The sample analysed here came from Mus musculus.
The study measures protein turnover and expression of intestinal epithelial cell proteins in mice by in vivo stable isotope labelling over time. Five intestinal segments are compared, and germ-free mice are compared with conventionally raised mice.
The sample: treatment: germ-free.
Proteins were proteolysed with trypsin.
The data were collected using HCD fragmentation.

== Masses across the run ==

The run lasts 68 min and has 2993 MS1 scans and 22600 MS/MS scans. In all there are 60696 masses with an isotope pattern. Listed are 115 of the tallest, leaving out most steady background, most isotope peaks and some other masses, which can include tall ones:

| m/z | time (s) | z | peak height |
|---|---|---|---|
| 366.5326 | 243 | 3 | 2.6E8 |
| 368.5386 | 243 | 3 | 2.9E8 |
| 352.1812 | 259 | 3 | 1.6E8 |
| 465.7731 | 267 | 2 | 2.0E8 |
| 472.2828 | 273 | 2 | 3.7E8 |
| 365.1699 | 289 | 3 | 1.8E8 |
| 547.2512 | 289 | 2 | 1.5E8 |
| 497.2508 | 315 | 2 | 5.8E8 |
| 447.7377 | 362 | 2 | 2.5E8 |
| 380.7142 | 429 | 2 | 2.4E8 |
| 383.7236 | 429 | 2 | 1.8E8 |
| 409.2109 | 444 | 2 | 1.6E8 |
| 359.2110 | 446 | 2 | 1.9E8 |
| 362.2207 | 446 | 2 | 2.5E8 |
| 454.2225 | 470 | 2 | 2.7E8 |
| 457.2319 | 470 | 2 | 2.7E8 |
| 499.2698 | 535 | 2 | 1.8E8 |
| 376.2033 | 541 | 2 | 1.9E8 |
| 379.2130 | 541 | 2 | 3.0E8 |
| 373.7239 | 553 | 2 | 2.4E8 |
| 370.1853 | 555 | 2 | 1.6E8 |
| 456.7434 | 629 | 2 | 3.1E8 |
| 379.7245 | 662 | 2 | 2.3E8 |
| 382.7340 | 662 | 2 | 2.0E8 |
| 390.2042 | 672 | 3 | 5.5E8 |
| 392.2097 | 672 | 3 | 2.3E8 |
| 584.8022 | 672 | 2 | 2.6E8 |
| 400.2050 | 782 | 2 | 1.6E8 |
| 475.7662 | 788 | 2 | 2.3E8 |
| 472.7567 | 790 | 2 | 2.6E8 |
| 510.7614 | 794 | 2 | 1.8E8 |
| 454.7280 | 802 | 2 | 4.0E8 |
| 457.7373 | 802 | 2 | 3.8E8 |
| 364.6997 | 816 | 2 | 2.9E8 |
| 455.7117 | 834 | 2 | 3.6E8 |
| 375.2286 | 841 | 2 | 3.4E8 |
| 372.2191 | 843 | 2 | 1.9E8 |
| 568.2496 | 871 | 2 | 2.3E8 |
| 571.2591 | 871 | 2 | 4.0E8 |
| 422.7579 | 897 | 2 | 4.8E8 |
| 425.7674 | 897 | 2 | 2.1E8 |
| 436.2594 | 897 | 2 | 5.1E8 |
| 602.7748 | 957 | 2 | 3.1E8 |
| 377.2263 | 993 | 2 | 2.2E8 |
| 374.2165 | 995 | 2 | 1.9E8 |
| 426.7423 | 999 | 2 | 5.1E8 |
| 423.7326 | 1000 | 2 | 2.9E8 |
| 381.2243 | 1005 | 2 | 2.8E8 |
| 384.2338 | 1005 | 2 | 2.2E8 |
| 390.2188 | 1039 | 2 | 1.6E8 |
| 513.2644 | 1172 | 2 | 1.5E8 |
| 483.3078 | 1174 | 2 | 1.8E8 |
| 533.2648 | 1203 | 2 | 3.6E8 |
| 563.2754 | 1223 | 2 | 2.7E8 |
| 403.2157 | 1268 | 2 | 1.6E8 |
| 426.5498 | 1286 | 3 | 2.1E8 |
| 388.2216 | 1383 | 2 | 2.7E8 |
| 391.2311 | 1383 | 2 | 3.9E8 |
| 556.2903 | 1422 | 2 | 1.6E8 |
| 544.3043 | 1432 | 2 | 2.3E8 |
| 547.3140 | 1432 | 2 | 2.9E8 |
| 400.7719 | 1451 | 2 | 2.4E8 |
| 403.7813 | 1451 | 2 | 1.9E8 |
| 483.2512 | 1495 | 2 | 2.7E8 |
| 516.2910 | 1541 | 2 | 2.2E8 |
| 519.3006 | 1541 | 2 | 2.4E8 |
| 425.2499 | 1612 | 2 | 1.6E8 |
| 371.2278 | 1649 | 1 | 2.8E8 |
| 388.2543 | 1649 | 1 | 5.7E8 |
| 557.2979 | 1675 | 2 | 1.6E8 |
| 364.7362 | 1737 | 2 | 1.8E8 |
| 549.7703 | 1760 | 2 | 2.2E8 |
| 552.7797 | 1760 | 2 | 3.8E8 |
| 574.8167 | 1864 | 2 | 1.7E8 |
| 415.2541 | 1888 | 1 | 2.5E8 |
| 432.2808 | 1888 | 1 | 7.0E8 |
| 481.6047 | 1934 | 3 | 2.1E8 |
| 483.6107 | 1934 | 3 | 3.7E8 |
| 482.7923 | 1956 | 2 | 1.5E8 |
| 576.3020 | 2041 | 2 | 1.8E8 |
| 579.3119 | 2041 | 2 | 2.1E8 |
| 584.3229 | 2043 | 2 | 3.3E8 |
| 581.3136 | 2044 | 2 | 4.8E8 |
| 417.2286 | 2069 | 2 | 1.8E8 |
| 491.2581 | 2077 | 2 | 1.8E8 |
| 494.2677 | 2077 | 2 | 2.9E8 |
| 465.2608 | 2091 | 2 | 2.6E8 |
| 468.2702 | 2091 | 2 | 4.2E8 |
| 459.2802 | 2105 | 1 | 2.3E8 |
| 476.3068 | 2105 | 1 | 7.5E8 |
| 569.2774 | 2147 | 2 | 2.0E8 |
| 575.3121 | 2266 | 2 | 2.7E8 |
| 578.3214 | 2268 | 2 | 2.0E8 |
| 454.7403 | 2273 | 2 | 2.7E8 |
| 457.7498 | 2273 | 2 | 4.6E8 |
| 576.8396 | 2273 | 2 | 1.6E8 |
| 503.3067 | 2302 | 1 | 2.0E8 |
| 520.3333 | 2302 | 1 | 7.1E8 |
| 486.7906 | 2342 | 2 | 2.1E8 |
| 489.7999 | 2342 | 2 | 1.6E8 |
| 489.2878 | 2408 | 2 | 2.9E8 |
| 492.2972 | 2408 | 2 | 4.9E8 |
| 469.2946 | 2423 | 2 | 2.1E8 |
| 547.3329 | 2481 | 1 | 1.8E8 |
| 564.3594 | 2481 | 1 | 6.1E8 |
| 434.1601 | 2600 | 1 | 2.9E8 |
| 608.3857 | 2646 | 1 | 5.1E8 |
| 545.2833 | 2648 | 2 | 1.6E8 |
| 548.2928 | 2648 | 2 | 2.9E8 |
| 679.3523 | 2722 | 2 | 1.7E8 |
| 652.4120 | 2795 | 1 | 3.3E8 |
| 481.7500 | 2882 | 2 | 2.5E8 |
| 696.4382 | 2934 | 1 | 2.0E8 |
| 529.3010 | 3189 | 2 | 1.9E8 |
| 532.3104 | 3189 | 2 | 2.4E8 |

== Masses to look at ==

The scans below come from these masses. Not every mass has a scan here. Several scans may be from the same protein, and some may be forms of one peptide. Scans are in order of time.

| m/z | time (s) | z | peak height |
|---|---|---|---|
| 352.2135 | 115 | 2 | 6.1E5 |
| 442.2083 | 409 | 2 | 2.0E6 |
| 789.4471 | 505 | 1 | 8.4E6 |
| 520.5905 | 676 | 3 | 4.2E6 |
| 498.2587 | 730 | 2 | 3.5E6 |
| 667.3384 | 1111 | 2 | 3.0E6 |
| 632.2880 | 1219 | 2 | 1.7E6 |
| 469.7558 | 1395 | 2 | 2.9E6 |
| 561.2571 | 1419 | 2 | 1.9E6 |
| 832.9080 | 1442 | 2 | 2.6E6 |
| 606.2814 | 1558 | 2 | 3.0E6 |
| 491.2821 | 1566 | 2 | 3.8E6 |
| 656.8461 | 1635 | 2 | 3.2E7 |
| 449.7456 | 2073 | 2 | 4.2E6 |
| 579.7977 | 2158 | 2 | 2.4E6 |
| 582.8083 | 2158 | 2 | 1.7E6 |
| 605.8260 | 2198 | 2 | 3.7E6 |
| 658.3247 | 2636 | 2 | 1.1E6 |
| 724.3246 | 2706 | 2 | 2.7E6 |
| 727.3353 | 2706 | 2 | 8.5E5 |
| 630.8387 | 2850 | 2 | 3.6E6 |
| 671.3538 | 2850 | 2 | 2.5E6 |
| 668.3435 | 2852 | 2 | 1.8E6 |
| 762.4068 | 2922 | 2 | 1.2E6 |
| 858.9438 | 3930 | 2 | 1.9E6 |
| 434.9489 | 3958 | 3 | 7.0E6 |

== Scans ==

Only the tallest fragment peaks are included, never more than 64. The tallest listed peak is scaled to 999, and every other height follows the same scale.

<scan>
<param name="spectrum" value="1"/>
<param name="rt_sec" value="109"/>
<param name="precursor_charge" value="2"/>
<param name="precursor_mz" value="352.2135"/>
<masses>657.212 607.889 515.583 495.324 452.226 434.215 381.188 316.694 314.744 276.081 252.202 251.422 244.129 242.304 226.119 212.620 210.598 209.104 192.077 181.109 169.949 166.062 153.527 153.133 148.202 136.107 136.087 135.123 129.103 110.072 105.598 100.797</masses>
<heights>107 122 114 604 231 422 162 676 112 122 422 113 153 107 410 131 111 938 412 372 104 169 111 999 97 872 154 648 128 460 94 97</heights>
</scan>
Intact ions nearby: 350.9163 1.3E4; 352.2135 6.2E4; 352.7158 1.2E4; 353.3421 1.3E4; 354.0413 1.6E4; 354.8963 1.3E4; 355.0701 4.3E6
Candidate sequences:
#1 AHGSVVK(+6.02) - near certain, 98%
What each peak is: 110.072 (Imm-H), 135.123 (y1-H2O), 136.107 (y1-NH3), 153.133 (y1), 181.109 (a2), 209.104 (b2), 226.119 (internal GSV-H2O), 244.129 (internal GSV), 252.202 (y2), 316.694 (y6(2+)), 381.188 (internal HGSV), 434.215 (b5-H2O), 452.226 (b5), 495.324 (y5)

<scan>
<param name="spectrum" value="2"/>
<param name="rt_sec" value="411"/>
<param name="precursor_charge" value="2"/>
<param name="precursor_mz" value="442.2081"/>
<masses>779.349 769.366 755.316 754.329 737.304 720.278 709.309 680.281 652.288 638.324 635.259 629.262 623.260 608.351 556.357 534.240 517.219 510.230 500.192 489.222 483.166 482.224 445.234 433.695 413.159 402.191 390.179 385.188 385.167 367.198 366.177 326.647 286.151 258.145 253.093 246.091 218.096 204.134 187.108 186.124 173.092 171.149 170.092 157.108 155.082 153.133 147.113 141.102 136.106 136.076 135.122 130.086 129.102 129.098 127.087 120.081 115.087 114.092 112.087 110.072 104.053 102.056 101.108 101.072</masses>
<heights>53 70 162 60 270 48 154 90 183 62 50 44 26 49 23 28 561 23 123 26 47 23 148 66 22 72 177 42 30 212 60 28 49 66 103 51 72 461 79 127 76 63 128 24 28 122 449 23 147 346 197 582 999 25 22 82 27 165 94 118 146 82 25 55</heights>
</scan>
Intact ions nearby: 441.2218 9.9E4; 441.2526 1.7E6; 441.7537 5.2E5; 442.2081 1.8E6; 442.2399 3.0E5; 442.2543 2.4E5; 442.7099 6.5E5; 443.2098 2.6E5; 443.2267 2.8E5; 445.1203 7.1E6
Candidate sequences:
#1 NMRDYGK - near certain, 99%
What each peak is: 101.108 (Imm-K), 104.053 (Imm-M), 112.087 (Imm-R-NH3), 129.102 (y1-H2O), 130.086 (y1-NH3), 136.076 (Imm-Y), 147.113 (y1), 186.124 (y2-H2O), 187.108 (y2-NH3), 204.134 (y2), 218.096 (a2), 246.091 (b2), 367.198 (y3), 385.167 (b3-NH3), 385.188 (y6(2+)), 402.191 (b3), 433.695 (p-NH3(2+)), 482.224 (y4), 489.222 (a4), 500.192 (b4-NH3), 517.219 (b4), 638.324 (y5), 652.288 (a5), 680.281 (b5), 709.309 (a6), 720.278 (b6-NH3), 737.304 (b6), 769.366 (y6)

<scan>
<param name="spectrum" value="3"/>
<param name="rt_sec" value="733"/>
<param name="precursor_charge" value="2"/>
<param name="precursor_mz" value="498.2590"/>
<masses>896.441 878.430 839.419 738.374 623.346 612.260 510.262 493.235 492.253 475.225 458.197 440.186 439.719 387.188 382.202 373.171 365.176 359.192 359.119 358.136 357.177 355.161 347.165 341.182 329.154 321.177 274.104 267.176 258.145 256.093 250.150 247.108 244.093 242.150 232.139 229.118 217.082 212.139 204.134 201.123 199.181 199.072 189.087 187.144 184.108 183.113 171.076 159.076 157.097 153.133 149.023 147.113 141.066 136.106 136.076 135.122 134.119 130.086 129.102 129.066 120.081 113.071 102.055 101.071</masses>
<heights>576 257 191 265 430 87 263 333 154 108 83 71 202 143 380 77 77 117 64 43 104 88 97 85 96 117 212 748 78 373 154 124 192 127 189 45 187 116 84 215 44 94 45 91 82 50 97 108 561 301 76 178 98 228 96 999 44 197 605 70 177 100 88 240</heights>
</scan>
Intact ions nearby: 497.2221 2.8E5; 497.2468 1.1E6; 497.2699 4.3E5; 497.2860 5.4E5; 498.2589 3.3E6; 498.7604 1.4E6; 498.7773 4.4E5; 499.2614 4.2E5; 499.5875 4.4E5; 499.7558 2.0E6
Candidate sequences:
#1 VGTDIQDNK(+6.02) - near certain, 99%
What each peak is: 101.071 (Imm-Q), 129.102 (a2), 135.122 (y1-H2O), 136.106 (y1-NH3), 141.066 (internal GT-H2O), 153.133 (y1), 157.097 (b2), 159.076 (internal GT), 189.087 (internal TD-CO), 199.072 (internal TD-H2O), 201.123 (internal DI-CO), 217.082 (internal TD), 229.118 (internal DI), 242.150 (internal IQ), 244.093 (internal QD), 250.150 (y2-NH3), 256.093 (internal GTD-H2O), 258.145 (b3), 267.176 (y2), 274.104 (internal GTD), 355.161 (b4-H2O), 357.177 (internal DIQ), 358.136 (internal QDN), 365.176 (y3-NH3), 373.171 (b4), 382.202 (y3), 387.188 (internal GTDI), 439.719 (y8-H2O(2+)), 492.253 (y4-H2O), 493.235 (y4-NH3), 510.262 (y4), 623.346 (y5), 738.374 (y6), 839.419 (y7), 878.430 (y8-H2O), 896.441 (y8)

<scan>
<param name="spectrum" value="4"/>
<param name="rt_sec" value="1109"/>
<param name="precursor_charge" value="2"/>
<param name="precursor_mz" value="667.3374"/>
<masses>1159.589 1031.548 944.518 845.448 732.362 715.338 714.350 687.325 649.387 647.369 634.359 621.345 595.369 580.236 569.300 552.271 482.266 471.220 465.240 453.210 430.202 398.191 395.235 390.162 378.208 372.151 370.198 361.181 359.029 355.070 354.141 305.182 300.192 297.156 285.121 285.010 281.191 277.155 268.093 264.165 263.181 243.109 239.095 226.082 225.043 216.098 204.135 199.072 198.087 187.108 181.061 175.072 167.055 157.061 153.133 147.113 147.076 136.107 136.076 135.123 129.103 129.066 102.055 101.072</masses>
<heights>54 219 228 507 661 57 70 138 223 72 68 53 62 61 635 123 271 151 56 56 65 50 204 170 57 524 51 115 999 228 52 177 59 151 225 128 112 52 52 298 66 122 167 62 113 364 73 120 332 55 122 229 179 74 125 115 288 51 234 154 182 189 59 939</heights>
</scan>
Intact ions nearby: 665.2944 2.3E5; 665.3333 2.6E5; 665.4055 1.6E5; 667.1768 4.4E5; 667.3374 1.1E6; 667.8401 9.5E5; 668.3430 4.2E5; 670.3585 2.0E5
Candidate sequences:
#1 SSQSVLYSSNQK(+6.02) - near certain, 99%
What each peak is: 101.072 (Imm-Q), 135.123 (y1-H2O), 136.076 (Imm-Y), 136.107 (y1-NH3), 147.076 (a2), 153.133 (y1), 157.061 (b2-H2O), 175.072 (b2), 187.108 (internal SV), 198.087 (internal SQ-H2O), 216.098 (internal SQ), 243.109 (internal NQ), 263.181 (y2-H2O), 264.165 (y2-NH3), 277.155 (internal LY), 281.191 (y2), 285.121 (b3-H2O), 300.192 (internal SVL), 372.151 (b4-H2O), 378.208 (y3-NH3), 390.162 (b4), 395.235 (y3), 465.240 (y4-NH3), 471.220 (b5-H2O), 482.266 (y4), 552.271 (y5-NH3), 569.300 (y5), 714.350 (y6-H2O), 715.338 (y6-NH3), 732.362 (y6), 845.448 (y7), 944.518 (y8), 1031.548 (y9)

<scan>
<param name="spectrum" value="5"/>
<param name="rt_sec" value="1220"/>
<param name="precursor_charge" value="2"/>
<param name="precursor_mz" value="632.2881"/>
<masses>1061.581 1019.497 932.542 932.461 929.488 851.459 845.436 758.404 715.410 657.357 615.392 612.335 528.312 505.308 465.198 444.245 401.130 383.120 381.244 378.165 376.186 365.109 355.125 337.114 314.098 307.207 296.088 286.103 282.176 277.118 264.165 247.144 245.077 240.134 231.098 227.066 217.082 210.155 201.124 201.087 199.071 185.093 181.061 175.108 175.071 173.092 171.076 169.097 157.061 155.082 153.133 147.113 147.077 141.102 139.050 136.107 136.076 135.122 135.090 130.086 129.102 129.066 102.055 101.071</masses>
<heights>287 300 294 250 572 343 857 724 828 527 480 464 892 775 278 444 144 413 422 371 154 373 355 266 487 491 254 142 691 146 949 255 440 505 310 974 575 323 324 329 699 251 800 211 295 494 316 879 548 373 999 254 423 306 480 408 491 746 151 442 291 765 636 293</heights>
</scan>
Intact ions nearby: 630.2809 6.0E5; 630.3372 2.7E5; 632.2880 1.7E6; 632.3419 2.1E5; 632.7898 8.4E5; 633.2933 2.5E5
Candidate sequences:
#1 EDSSSTEFVEK(+6.02) - near certain, 99%
What each peak is: 102.055 (a1), 135.122 (y1-H2O), 136.107 (y1-NH3), 153.133 (y1), 217.082 (a2), 227.066 (b2-H2O), 245.077 (b2), 264.165 (y2-H2O), 282.176 (y2), 314.098 (b3-H2O), 376.186 (internal EFV), 378.165 (internal TEF), 381.244 (y3), 401.130 (b4-H2O), 465.198 (internal STEF), 528.312 (y4), 657.357 (y5), 758.404 (y6), 845.436 (y7), 932.461 (y8), 1019.497 (y9)

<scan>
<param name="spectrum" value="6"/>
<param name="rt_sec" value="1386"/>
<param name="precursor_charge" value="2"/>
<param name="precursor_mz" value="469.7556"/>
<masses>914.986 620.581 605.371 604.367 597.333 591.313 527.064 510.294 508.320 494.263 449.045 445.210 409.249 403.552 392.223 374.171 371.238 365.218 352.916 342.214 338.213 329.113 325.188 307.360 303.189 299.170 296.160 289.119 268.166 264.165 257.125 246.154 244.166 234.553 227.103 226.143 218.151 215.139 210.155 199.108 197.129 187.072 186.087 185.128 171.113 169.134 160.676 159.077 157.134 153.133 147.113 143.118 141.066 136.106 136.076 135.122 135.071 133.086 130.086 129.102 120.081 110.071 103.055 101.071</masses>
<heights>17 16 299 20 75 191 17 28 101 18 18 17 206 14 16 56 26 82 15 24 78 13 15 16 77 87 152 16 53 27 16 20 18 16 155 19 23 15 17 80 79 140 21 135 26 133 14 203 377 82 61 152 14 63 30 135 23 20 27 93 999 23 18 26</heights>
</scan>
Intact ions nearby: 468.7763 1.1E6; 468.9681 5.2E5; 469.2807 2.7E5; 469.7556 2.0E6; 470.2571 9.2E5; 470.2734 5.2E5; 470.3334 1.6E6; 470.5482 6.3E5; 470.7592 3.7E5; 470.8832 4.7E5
Candidate sequences:
#1 DAFPVAGQK(+6.02) - near certain, 99%
What each peak is: 101.071 (Imm-Q), 120.081 (Imm-F), 135.122 (y1-H2O), 136.106 (y1-NH3), 143.118 (internal VA-CO), 153.133 (y1), 159.077 (a2), 169.134 (internal PV-CO), 171.113 (internal VA), 186.087 (internal GQ), 187.072 (b2), 197.129 (internal PV), 257.125 (internal AGQ), 264.165 (y2-NH3), 268.166 (internal PVA), 303.189 (y6(2+)), 325.188 (internal PVAG), 338.213 (y3), 392.223 (y4-NH3), 409.249 (y4), 508.320 (y5), 605.371 (y6)

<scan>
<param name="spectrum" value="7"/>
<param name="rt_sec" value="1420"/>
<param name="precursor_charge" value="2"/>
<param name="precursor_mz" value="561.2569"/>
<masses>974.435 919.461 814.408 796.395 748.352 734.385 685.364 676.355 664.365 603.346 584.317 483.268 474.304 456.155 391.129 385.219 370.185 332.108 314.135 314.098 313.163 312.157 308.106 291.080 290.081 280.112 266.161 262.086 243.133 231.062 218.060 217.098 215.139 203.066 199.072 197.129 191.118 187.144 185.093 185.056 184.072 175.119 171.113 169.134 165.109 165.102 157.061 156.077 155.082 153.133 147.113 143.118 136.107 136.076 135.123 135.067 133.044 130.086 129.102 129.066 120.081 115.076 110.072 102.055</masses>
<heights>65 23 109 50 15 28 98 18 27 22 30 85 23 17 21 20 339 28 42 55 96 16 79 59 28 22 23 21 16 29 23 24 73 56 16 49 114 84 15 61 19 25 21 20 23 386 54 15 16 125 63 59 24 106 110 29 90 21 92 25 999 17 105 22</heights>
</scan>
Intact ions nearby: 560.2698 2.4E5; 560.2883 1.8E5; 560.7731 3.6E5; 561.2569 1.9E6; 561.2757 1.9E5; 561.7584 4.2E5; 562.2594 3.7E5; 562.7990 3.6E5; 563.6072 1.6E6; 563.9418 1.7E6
Candidate sequences:
#1 FC(+57.02)ETTIGC(+57.02)K(+6.02) - near certain, 99%
What each peak is: 102.055 (Imm-E), 120.081 (Imm-F), 133.044 (Imm-C(cam)), 135.123 (y1-H2O), 136.107 (y1-NH3), 143.118 (internal IG-CO), 153.133 (y1), 171.113 (internal IG), 187.144 (internal TI-CO), 197.129 (internal TI-H2O), 215.139 (internal TI), 218.060 (internal GC(+57.02)), 262.086 (internal C(+57.02)E-CO), 280.112 (a2), 290.081 (internal C(+57.02)E), 308.106 (b2), 313.163 (y2), 370.185 (y3), 391.129 (internal C(+57.02)ET), 483.268 (y4), 584.317 (y5), 685.364 (y6), 796.395 (y7-H2O), 814.408 (y7), 974.435 (y8)

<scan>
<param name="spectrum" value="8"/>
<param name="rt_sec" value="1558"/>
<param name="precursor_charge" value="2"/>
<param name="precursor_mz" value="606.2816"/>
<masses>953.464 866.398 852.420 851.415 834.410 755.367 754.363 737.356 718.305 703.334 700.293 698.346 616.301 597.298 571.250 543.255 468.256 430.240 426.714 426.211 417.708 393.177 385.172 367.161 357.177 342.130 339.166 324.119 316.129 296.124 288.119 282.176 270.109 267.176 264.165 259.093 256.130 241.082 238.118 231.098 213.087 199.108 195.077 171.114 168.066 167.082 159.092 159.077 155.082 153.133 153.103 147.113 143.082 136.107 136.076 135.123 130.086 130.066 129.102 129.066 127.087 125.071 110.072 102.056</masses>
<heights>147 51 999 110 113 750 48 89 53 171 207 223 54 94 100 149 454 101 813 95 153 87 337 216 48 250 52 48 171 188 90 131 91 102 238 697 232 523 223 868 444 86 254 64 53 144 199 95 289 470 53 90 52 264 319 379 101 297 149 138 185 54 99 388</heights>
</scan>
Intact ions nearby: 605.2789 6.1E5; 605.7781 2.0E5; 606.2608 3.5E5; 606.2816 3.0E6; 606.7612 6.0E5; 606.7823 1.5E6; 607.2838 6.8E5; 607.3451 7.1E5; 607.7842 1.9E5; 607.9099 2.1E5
Candidate sequences:
#1 EETPGTEWEK(+6.02) - near certain, 99%
What each peak is: 102.056 (a1), 127.087 (internal PG-CO), 135.123 (y1-H2O), 136.107 (y1-NH3), 153.133 (y1), 155.082 (internal PG), 159.077 (internal GT), 159.092 (Imm-W), 171.114 (internal TP-CO), 199.108 (internal TP), 231.098 (a2), 238.118 (internal TPG-H2O), 241.082 (b2-H2O), 256.130 (internal TPG), 259.093 (b2), 264.165 (y2-H2O), 270.109 (internal GTE-H2O), 282.176 (y2), 288.119 (internal GTE), 316.129 (internal EW), 342.130 (b3-H2O), 357.177 (internal TPGT), 385.172 (internal ETPG), 417.708 (y7-H2O(2+)), 426.714 (y7(2+)), 468.256 (y3), 571.250 (internal PGTEW), 597.298 (y4), 698.346 (y5), 700.293 (internal PGTEWE), 737.356 (y6-H2O), 755.367 (y6), 834.410 (y7-H2O), 852.420 (y7), 953.464 (y8)

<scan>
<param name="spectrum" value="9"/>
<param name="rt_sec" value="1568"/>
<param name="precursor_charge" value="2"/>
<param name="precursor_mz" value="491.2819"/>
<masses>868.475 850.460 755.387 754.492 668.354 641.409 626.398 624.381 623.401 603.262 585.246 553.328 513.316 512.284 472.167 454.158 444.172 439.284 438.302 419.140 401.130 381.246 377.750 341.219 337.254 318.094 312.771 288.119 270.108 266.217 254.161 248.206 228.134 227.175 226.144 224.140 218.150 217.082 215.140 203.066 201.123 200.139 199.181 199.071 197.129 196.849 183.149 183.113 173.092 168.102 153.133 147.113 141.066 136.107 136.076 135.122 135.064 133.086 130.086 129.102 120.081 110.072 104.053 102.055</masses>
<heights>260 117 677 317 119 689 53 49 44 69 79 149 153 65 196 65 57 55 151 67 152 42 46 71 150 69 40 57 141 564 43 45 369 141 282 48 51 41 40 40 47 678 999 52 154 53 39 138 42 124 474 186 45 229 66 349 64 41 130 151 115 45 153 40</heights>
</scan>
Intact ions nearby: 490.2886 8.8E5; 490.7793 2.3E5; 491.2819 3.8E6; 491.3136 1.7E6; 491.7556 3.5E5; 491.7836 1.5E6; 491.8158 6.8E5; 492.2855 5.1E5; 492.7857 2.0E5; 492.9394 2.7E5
Candidate sequences:
#1 ILSDDTALK(+6.02) - near certain, 99%
What each peak is: 135.122 (y1-H2O), 136.107 (y1-NH3), 153.133 (y1), 199.181 (a2), 227.175 (b2), 248.206 (y2-H2O), 266.217 (y2), 270.108 (internal DTA-H2O), 288.119 (internal DTA), 318.094 (internal SDD), 337.254 (y3), 419.140 (internal SDDT), 438.302 (y4), 553.328 (y5), 668.354 (y6), 755.387 (y7), 850.460 (y8-H2O), 868.475 (y8)

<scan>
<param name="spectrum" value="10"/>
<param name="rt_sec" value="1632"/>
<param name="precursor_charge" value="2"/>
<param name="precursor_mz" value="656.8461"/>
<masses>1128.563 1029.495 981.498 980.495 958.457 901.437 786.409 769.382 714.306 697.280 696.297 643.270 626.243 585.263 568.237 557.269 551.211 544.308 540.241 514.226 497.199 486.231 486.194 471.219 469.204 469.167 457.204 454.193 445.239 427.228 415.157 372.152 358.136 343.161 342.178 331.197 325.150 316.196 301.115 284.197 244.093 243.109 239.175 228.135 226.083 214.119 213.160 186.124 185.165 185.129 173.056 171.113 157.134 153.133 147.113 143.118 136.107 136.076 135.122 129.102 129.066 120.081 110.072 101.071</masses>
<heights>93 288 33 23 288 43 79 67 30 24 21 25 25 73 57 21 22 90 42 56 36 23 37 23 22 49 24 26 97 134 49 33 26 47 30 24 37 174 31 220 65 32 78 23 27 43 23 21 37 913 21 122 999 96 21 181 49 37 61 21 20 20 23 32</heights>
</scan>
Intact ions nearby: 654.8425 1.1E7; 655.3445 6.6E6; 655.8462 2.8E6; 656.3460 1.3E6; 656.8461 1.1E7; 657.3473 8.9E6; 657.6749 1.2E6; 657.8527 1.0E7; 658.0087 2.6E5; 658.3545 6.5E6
Candidate sequences:
#1 AIVAGDQNVEYK(+6.02) - near certain, 99%
What each peak is: 101.071 (Imm-Q), 129.066 (internal AG), 135.122 (y1-H2O), 136.076 (Imm-Y), 136.107 (y1-NH3), 143.118 (internal VA-CO), 153.133 (y1), 157.134 (a2), 171.113 (internal VA), 173.056 (internal GD), 185.129 (b2), 185.165 (internal IV-CO), 186.124 (internal NV-CO), 213.160 (internal IV), 214.119 (internal NV), 228.135 (internal VAG), 243.109 (internal QN), 244.093 (internal DQ), 284.197 (b3), 301.115 (internal GDQ), 316.196 (y2), 325.150 (internal NVE-H2O), 342.178 (internal QNV), 343.161 (internal NVE), 358.136 (internal DQN), 372.152 (internal AGDQ), 415.157 (internal GDQN), 427.228 (y3-H2O), 445.239 (y3), 457.204 (internal DQNV), 471.219 (y8-NH3(2+)), 544.308 (y4), 769.382 (b8), 786.409 (y6), 901.437 (y7), 958.457 (y8), 1029.495 (y9), 1128.563 (y10)

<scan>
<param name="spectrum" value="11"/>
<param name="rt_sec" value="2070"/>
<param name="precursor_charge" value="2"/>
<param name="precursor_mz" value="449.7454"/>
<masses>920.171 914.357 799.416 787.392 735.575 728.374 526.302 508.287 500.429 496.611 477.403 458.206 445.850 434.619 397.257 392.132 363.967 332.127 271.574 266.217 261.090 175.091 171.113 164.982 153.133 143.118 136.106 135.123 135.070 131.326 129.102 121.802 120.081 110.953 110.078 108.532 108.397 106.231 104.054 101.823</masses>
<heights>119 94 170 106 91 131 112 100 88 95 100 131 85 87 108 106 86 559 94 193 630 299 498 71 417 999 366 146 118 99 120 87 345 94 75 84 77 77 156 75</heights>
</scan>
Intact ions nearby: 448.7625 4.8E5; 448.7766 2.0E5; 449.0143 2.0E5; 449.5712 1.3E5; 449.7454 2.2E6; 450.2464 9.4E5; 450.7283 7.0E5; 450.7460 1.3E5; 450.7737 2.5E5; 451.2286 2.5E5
Candidate sequences:
#1 VAAMEMLK(+6.02) - near certain, 99%
What each peak is: 104.054 (Imm-M), 135.123 (y1-H2O), 136.106 (y1-NH3), 143.118 (a2), 153.133 (y1), 171.113 (b2), 261.090 (internal ME), 266.217 (y2), 332.127 (internal AME), 392.132 (internal MEM), 397.257 (y3), 508.287 (y4-H2O), 526.302 (y4), 728.374 (y6), 799.416 (y7)

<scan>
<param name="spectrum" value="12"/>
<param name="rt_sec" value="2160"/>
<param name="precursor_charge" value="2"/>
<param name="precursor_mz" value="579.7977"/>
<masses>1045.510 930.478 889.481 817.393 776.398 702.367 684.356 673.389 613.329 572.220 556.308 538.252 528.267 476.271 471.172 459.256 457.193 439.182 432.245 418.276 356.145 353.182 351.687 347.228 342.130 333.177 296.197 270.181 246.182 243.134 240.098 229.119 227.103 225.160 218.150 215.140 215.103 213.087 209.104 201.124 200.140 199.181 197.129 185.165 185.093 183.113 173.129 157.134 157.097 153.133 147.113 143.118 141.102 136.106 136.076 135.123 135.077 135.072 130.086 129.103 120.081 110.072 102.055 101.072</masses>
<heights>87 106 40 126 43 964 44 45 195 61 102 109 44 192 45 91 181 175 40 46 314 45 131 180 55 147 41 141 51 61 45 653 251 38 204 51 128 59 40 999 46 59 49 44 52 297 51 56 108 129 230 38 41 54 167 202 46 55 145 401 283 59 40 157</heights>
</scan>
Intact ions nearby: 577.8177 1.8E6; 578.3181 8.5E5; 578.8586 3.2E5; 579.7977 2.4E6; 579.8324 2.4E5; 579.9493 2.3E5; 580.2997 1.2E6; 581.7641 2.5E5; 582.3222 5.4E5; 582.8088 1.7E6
Candidate sequences:
#1 IDIDPEETVK - near certain, 99%
What each peak is: 102.055 (Imm-E), 129.103 (y1-H2O), 130.086 (y1-NH3), 147.113 (y1), 185.093 (internal DP-CO), 201.124 (a2), 213.087 (internal DP), 227.103 (internal PE), 229.119 (b2), 246.182 (y2), 342.130 (internal DPE), 347.228 (y3), 351.687 (y6(2+)), 356.145 (internal PEE), 457.193 (internal PEET), 471.172 (internal DPEE), 476.271 (y4), 684.356 (y6-H2O), 702.367 (y6), 817.393 (y7), 930.478 (y8), 1045.510 (y9)

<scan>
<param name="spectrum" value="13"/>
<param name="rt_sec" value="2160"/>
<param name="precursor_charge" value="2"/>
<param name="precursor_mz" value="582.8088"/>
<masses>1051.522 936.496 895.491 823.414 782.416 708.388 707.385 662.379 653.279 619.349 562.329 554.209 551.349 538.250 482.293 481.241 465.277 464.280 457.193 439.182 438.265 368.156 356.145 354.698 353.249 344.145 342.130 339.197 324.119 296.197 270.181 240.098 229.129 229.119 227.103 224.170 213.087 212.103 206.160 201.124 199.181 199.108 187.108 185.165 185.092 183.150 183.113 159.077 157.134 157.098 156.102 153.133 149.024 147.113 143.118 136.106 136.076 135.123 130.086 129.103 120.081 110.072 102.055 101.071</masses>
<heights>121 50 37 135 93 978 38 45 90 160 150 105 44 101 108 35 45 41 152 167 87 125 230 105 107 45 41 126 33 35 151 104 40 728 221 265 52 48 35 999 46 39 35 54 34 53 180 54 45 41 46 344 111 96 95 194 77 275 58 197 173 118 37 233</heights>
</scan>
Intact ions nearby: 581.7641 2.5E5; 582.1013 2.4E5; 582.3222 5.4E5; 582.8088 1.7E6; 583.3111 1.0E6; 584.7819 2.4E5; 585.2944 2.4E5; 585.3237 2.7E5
Relative to scan 12, this peptide measures about 6.02 Da heavier. The peaks in common include scan 12's b2. Shifted by that mass, divided by the ion's charge: scan 12's y1 to 153.133, y3 to 353.249, y4 to 482.293, y6 to 708.388, y6(2+) to 354.698.
Candidate sequences:
#1 IDIDPEETVK(+6.02) - near certain, 99%
What each peak is: 102.055 (Imm-E), 135.123 (y1-H2O), 136.106 (y1-NH3), 153.133 (y1), 185.092 (internal DP-CO), 199.108 (internal PE-CO), 201.124 (a2), 213.087 (internal DP), 227.103 (internal PE), 229.119 (b2), 324.119 (internal DPE-H2O), 342.130 (internal DPE), 344.145 (internal DID), 353.249 (y3), 354.698 (y6(2+)), 356.145 (internal PEE), 457.193 (internal PEET), 464.280 (y4-H2O), 482.293 (y4), 708.388 (y6), 823.414 (y7), 936.496 (y8), 1051.522 (y9)

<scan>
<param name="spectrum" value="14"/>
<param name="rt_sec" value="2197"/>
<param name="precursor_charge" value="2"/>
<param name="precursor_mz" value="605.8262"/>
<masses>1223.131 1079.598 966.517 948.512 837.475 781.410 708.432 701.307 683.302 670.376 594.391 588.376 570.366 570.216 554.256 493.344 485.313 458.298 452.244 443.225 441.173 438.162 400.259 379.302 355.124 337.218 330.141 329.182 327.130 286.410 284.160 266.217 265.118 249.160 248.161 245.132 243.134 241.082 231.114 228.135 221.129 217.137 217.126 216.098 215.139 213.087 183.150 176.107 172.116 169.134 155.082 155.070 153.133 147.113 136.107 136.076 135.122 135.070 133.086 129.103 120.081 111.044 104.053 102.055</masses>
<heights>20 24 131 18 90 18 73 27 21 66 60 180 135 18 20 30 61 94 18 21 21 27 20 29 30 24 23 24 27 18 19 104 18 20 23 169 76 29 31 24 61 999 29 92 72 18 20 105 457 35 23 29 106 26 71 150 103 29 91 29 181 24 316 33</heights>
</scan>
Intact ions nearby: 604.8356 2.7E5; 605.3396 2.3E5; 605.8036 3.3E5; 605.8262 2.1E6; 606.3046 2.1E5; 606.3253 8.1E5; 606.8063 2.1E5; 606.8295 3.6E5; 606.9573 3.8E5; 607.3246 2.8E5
Candidate sequences:
#1 MLEENTNILK(+6.02) - near certain, 99%
What each peak is: 102.055 (Imm-E), 104.053 (Imm-M), 135.122 (y1-H2O), 136.107 (y1-NH3), 153.133 (y1), 215.139 (internal LE-CO), 216.098 (internal NT), 217.137 (a2), 228.135 (internal NI), 243.134 (internal LE), 245.132 (b2), 266.217 (y2), 329.182 (internal TNI), 330.141 (internal NTN), 379.302 (y3), 443.225 (internal NTNI), 493.344 (y4), 594.391 (y5), 708.432 (y6), 837.475 (y7), 948.512 (y8-H2O), 966.517 (y8), 1079.598 (y9)

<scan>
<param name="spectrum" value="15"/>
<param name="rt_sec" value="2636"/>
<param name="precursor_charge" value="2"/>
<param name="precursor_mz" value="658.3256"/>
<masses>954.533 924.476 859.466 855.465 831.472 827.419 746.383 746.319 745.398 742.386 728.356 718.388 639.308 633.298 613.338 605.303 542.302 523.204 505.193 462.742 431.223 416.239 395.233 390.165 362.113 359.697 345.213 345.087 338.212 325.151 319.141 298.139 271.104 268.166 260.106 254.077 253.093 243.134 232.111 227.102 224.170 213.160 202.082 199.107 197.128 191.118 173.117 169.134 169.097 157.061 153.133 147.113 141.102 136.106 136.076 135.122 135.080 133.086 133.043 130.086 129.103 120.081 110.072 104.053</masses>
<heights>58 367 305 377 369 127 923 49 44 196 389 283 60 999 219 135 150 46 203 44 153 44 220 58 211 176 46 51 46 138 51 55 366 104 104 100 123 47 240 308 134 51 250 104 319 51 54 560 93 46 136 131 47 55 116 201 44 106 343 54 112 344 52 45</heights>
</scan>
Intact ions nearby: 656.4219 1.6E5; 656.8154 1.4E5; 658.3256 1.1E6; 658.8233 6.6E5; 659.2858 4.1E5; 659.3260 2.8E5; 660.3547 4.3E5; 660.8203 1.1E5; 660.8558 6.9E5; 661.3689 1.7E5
Candidate sequences:
#1 SNC(+57.02)VLEAFGNAK(+6.02) - near certain, 99%
What each peak is: 120.081 (Imm-F), 133.043 (Imm-C(cam)), 135.122 (y1-H2O), 136.106 (y1-NH3), 153.133 (y1), 202.082 (b2), 224.170 (y2), 319.141 (internal FGN), 338.212 (y3), 345.087 (b3-NH3), 362.113 (b3), 395.233 (y4), 542.302 (y5), 613.338 (y6), 742.386 (y7), 855.465 (y8), 954.533 (y9)

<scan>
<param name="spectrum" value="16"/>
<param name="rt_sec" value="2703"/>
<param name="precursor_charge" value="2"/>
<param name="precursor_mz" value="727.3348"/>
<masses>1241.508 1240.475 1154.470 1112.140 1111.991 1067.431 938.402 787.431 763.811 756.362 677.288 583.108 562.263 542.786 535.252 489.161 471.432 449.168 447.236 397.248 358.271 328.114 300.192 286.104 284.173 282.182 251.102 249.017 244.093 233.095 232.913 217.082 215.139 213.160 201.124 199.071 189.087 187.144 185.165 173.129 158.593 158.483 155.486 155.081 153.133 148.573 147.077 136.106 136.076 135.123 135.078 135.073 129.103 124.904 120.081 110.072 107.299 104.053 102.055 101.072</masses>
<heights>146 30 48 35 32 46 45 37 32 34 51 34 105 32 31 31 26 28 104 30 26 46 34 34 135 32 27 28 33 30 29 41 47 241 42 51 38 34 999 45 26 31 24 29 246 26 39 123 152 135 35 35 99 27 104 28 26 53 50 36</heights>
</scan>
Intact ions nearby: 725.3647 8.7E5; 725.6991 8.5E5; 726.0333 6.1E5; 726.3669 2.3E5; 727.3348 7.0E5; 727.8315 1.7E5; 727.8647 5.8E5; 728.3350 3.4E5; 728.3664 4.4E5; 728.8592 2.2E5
Candidate sequences:
#1 LVSSENFDDYMK(+6.02) - near certain, 99%
What each peak is: 102.055 (Imm-E), 104.053 (Imm-M), 120.081 (Imm-F), 135.123 (y1-H2O), 136.076 (Imm-Y), 136.106 (y1-NH3), 153.133 (y1), 185.165 (a2), 189.087 (internal SE-CO), 199.071 (internal SE-H2O), 213.160 (b2), 217.082 (internal SE), 244.093 (internal EN), 282.182 (b3-H2O), 284.173 (y2), 300.192 (b3), 447.236 (y3), 562.263 (y4), 677.288 (y5), 938.402 (y7), 1067.431 (y8), 1154.470 (y9), 1241.508 (y10)

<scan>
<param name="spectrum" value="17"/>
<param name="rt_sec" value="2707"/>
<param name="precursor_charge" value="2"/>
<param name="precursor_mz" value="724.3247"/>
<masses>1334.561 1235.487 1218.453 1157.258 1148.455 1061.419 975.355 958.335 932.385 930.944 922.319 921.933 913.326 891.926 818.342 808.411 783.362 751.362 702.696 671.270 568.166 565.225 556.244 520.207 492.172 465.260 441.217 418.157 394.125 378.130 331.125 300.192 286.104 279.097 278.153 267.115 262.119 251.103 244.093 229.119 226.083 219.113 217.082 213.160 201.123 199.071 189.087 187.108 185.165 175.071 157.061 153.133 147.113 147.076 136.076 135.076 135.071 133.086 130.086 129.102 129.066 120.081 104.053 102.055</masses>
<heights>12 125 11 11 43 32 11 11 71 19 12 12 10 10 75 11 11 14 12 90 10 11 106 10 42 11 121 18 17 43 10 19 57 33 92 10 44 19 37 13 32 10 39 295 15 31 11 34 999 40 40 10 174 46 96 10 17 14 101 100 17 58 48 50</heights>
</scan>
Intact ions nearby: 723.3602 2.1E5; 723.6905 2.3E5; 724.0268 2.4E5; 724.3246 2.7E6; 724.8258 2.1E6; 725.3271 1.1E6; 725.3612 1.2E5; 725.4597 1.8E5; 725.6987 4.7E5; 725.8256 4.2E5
Against scan 16, the neutral mass is about 6.02 Da lighter. Shared peaks include that scan's b2 and b3. Moved by the same mass: that scan's y1 to 147.113, y2 to 278.153, y3 to 441.217, y4 to 556.244, y5 to 671.270.
Candidate sequences:
#1 LVSSENFDDYMK - near certain, 99%
What each peak is: 102.055 (Imm-E), 104.053 (Imm-M), 120.081 (Imm-F), 129.102 (y1-H2O), 130.086 (y1-NH3), 136.076 (Imm-Y), 147.076 (internal SS-CO), 147.113 (y1), 157.061 (internal SS-H2O), 175.071 (internal SS), 185.165 (a2), 187.108 (internal VS), 189.087 (internal SE-CO), 199.071 (internal SE-H2O), 213.160 (b2), 217.082 (internal SE), 226.083 (internal EN-H2O), 244.093 (internal EN), 251.103 (internal DY-CO), 262.119 (internal NF), 278.153 (y2), 279.097 (internal DY), 300.192 (b3), 331.125 (internal SEN), 378.130 (internal FDD), 394.125 (internal DDY), 418.157 (internal SSEN), 441.217 (y3), 492.172 (internal NFDD), 556.244 (y4), 671.270 (y5), 818.342 (y6), 932.385 (y7), 1061.419 (y8), 1148.455 (y9), 1218.453 (y10-NH3), 1235.487 (y10), 1334.561 (y11)

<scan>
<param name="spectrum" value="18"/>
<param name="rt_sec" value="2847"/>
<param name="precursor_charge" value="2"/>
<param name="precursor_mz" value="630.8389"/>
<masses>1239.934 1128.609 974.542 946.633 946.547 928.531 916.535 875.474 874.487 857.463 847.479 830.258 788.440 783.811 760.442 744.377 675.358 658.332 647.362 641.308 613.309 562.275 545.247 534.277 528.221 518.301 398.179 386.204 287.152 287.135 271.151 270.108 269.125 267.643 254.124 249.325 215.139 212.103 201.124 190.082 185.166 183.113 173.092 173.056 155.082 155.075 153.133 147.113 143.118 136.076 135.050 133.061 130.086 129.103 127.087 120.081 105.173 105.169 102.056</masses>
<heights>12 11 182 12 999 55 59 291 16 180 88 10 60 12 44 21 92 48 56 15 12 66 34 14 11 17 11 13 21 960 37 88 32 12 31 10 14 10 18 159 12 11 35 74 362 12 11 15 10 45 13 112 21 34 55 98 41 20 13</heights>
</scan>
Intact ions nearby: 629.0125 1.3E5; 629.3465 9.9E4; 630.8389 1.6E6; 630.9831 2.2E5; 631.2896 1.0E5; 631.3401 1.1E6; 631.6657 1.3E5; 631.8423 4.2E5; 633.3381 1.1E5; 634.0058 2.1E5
Candidate sequences:
#1 NRSGFILSVPGN - near certain, 99%
What each peak is: 120.081 (Imm-F), 127.087 (internal PG-CO), 133.061 (y1), 155.082 (internal PG), 173.056 (y2-NH3), 183.113 (internal LS-H2O), 190.082 (y2), 201.124 (internal LS), 254.124 (b2-NH3), 269.125 (y3-H2O), 270.108 (y3-NH3), 271.151 (b2), 287.135 (y3), 386.204 (y4), 398.179 (b4-NH3), 534.277 (a5), 545.247 (b5-NH3), 562.275 (b5), 647.362 (a6), 658.332 (b6-NH3), 675.358 (b6), 760.442 (a7), 788.440 (b7), 847.479 (a8), 857.463 (b8-H2O), 875.474 (b8), 946.547 (a9), 974.542 (b9), 1128.609 (b11)

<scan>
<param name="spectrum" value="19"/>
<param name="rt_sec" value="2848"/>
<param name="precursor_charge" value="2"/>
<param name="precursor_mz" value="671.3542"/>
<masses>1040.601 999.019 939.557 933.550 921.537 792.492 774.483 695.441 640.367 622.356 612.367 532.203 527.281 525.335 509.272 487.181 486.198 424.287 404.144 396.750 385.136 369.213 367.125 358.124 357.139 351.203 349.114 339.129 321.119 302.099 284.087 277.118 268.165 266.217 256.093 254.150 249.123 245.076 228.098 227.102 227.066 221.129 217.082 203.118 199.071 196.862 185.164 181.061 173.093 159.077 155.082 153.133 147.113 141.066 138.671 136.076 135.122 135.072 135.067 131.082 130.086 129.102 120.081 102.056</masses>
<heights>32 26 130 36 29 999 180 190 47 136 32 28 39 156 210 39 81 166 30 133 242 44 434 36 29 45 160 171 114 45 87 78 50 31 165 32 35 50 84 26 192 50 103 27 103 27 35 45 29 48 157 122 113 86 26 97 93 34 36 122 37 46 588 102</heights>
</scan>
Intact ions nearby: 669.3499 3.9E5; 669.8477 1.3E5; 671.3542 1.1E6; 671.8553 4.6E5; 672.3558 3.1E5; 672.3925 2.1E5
Candidate sequences:
#1 EDGTFPGLTGTLK(+6.02) - near certain, 99%
What each peak is: 102.056 (a1), 120.081 (Imm-F), 131.082 (internal GT-CO), 135.122 (y1-H2O), 141.066 (internal GT-H2O), 153.133 (y1), 155.082 (internal PG), 159.077 (internal GT), 217.082 (a2), 221.129 (internal TF-CO), 227.066 (b2-H2O), 245.076 (b2), 249.123 (internal TF), 266.217 (y2), 268.165 (internal PGL), 284.087 (b3-H2O), 302.099 (b3), 369.213 (internal PGLT), 385.136 (b4-H2O), 396.750 (y8(2+)), 424.287 (y4), 525.335 (y5), 527.281 (internal PGLTGT), 532.203 (b5-H2O), 695.441 (y7), 774.483 (y8-H2O), 792.492 (y8), 939.557 (y9), 1040.601 (y10)

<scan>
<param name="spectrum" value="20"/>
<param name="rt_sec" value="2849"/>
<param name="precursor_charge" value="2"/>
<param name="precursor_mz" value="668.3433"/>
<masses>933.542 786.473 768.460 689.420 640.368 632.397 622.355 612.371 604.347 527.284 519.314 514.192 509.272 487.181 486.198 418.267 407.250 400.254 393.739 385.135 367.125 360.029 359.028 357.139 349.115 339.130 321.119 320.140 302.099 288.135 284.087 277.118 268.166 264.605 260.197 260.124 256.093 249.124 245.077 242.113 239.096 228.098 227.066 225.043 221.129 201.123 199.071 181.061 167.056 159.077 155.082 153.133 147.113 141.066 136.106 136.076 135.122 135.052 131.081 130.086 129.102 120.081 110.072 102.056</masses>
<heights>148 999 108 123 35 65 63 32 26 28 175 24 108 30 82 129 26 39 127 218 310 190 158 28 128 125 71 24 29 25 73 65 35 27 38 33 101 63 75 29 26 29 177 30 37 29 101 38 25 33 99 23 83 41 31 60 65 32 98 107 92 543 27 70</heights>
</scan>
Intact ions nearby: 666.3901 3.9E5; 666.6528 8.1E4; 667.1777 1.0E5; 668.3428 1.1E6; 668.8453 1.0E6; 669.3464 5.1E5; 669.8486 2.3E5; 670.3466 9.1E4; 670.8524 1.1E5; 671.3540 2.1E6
Relative to scan 19, the neutral mass is about 6.02 Da lighter. The peaks in common include scan 19's b2 and b3. Moved by the same mass: scan 19's y1 to 147.113, y2 to 260.197, y4 to 418.267, y5 to 519.314, y7 to 689.420.
Candidate sequences:
#1 EDGTFPGLTGTLK - near certain, 99%
What each peak is: 102.056 (a1), 120.081 (Imm-F), 129.102 (y1-H2O), 130.086 (y1-NH3), 131.081 (internal GT-CO), 141.066 (internal GT-H2O), 147.113 (y1), 155.082 (internal PG), 159.077 (internal GT), 221.129 (internal TF-CO), 227.066 (b2-H2O), 242.113 (internal TGT-H2O), 245.077 (b2), 249.124 (internal TF), 260.124 (internal TGT), 260.197 (y2), 268.166 (internal PGL), 284.087 (b3-H2O), 302.099 (b3), 385.135 (b4-H2O), 393.739 (y8(2+)), 400.254 (y4-H2O), 418.267 (y4), 519.314 (y5), 527.284 (internal PGLTGT), 632.397 (y6), 689.420 (y7), 768.460 (y8-H2O), 786.473 (y8), 933.542 (y9)

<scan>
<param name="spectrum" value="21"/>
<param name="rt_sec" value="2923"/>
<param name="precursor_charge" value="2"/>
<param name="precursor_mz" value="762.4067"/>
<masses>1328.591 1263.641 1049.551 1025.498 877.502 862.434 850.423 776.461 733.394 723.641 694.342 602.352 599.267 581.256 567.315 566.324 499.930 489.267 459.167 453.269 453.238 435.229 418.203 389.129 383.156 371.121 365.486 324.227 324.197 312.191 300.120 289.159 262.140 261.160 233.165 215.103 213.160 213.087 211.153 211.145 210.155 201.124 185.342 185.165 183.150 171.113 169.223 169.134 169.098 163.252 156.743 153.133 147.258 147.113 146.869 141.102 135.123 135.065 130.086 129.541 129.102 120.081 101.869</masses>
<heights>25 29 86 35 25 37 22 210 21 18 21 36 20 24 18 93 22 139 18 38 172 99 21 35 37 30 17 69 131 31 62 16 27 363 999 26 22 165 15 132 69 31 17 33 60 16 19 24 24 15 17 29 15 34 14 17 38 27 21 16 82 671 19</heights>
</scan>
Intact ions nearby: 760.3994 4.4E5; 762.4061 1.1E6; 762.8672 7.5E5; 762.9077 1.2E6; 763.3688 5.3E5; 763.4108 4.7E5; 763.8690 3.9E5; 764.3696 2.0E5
Candidate sequences:
#1 FIVDGDTPLIENGK(+6.02) - near certain, 99%
What each peak is: 120.081 (Imm-F), 135.123 (y1-H2O), 153.133 (y1), 183.150 (internal PL-CO), 185.165 (internal IV-CO), 210.155 (y2), 211.145 (internal PL), 213.160 (internal IV), 215.103 (internal VD), 233.165 (a2), 261.160 (b2), 312.191 (internal TPL), 324.197 (y3), 324.227 (internal PLI), 389.129 (internal DGDT), 435.229 (y4-H2O), 453.238 (y4), 453.269 (internal PLIE), 566.324 (y5), 567.315 (internal PLIEN), 776.461 (y7), 877.502 (y8), 1049.551 (y10)

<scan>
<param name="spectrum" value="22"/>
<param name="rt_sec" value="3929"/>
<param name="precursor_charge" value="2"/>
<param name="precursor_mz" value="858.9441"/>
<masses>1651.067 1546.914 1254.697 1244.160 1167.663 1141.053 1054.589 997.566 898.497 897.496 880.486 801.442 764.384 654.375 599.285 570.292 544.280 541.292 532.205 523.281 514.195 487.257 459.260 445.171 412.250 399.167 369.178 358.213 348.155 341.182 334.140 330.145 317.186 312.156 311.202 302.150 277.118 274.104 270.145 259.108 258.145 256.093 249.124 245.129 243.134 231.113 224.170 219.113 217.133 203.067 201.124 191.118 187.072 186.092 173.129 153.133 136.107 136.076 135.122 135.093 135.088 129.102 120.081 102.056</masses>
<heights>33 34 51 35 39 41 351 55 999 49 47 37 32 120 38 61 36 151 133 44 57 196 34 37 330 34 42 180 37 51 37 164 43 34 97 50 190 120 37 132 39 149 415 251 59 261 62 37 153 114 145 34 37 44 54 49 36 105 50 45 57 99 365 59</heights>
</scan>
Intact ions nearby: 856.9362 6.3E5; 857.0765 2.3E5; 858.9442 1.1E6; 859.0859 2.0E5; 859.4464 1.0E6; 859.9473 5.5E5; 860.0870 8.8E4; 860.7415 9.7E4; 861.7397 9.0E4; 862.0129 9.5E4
Candidate sequences:
#1 EFADSLGVPFLETSAK(+6.02) - near certain, 99%
What each peak is: 102.056 (a1), 120.081 (Imm-F), 135.122 (y1-H2O), 136.107 (y1-NH3), 153.133 (y1), 173.129 (internal SL-CO), 187.072 (internal AD), 191.118 (internal FA-CO), 201.124 (internal SL), 203.067 (internal DS), 217.133 (internal PF-CO), 219.113 (internal FA), 224.170 (y2), 243.134 (internal LE), 245.129 (internal PF), 249.124 (a2), 256.093 (internal ADS-H2O), 258.145 (internal SLG), 259.108 (b2-H2O), 274.104 (internal ADS), 277.118 (b2), 311.202 (y3), 330.145 (b3-H2O), 334.140 (internal FAD), 348.155 (b3), 358.213 (internal PFL), 412.250 (y4), 445.171 (b4-H2O), 487.257 (internal PFLE), 523.281 (y5-H2O), 532.205 (b5-H2O), 541.292 (y5), 654.375 (y6), 801.442 (y7), 880.486 (y8-H2O), 898.497 (y8), 997.566 (y9), 1054.589 (y10), 1167.663 (y11), 1254.697 (y12)

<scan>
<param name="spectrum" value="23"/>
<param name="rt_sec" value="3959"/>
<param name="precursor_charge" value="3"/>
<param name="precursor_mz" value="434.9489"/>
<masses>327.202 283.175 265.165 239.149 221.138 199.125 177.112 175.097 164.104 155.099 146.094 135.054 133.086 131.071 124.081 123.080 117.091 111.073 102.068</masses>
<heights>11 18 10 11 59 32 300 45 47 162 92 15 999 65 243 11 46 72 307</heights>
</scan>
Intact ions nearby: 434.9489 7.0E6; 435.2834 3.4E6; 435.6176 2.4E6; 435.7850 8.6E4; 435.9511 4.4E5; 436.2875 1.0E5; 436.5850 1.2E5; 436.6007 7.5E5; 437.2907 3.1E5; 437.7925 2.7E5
Candidate sequences: no confident match

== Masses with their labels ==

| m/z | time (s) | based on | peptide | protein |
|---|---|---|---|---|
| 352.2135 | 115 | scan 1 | AHGSVVK(+6.02) | Cox4i1 |
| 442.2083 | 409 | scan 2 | NMRDYGK | Myo1d |
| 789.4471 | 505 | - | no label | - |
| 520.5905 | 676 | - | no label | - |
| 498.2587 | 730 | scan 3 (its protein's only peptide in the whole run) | VGTDIQDNK(+6.02) | Fdps (rests on one peptide) |
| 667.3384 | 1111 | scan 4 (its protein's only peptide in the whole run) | SSQSVLYSSNQK(+6.02) | Igkv8-27 (rests on one peptide) |
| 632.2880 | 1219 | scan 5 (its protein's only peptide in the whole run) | EDSSSTEFVEK(+6.02) | Snx2 (rests on one peptide) |
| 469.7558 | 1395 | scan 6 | DAFPVAGQK(+6.02) | Rad23b (or a close relative) |
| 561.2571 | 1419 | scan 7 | FC(+57.02)ETTIGC(+57.02)K(+6.02) | Gpd1 |
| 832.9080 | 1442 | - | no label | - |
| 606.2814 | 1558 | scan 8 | EETPGTEWEK(+6.02) | Cltb |
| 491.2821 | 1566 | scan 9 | ILSDDTALK(+6.02) | Rad23b |
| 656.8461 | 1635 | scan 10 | AIVAGDQNVEYK(+6.02) | Fhl1 |
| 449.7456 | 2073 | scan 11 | VAAMEMLK(+6.02) | Myo1d |
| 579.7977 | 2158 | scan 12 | IDIDPEETVK | Rad23b |
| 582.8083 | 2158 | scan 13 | IDIDPEETVK(+6.02) | Rad23b |
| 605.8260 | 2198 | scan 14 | MLEENTNILK(+6.02) | Tmod3 |
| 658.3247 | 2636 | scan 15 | SNC(+57.02)VLEAFGNAK(+6.02) | Myo1d |
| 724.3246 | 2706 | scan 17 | LVSSENFDDYMK | Fabp4 |
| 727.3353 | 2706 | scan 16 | LVSSENFDDYMK(+6.02) | Fabp4 |
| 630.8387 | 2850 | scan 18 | NRSGFILSVPGN | Myo1d |
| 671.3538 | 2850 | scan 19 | EDGTFPGLTGTLK(+6.02) | Casp1 |
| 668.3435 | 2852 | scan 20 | EDGTFPGLTGTLK | Casp1 |
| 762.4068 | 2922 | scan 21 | FIVDGDTPLIENGK(+6.02) | Myo1d |
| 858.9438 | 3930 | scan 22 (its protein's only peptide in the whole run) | EFADSLGVPFLETSAK(+6.02) | Rab1b (rests on one peptide) |
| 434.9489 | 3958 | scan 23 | no label | - |

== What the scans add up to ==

- Scans 2, 11, 15, 18 and 21: 5 peptides of Unconventional myosin-Id (Myo1d, Q5SYD0). These scans cover residues 141-152, 282-295, 752-758, 804-811 and 995-1006 of its 1006 residues.
- Scans 6, 9, 12 and 13: 3 peptides of UV excision repair protein RAD23 homolog B (Rad23b, P54728). These scans cover residues 15-24, 37-45 and 52-60 of its 416 residues. 1 of the peptides could also come from a close relative.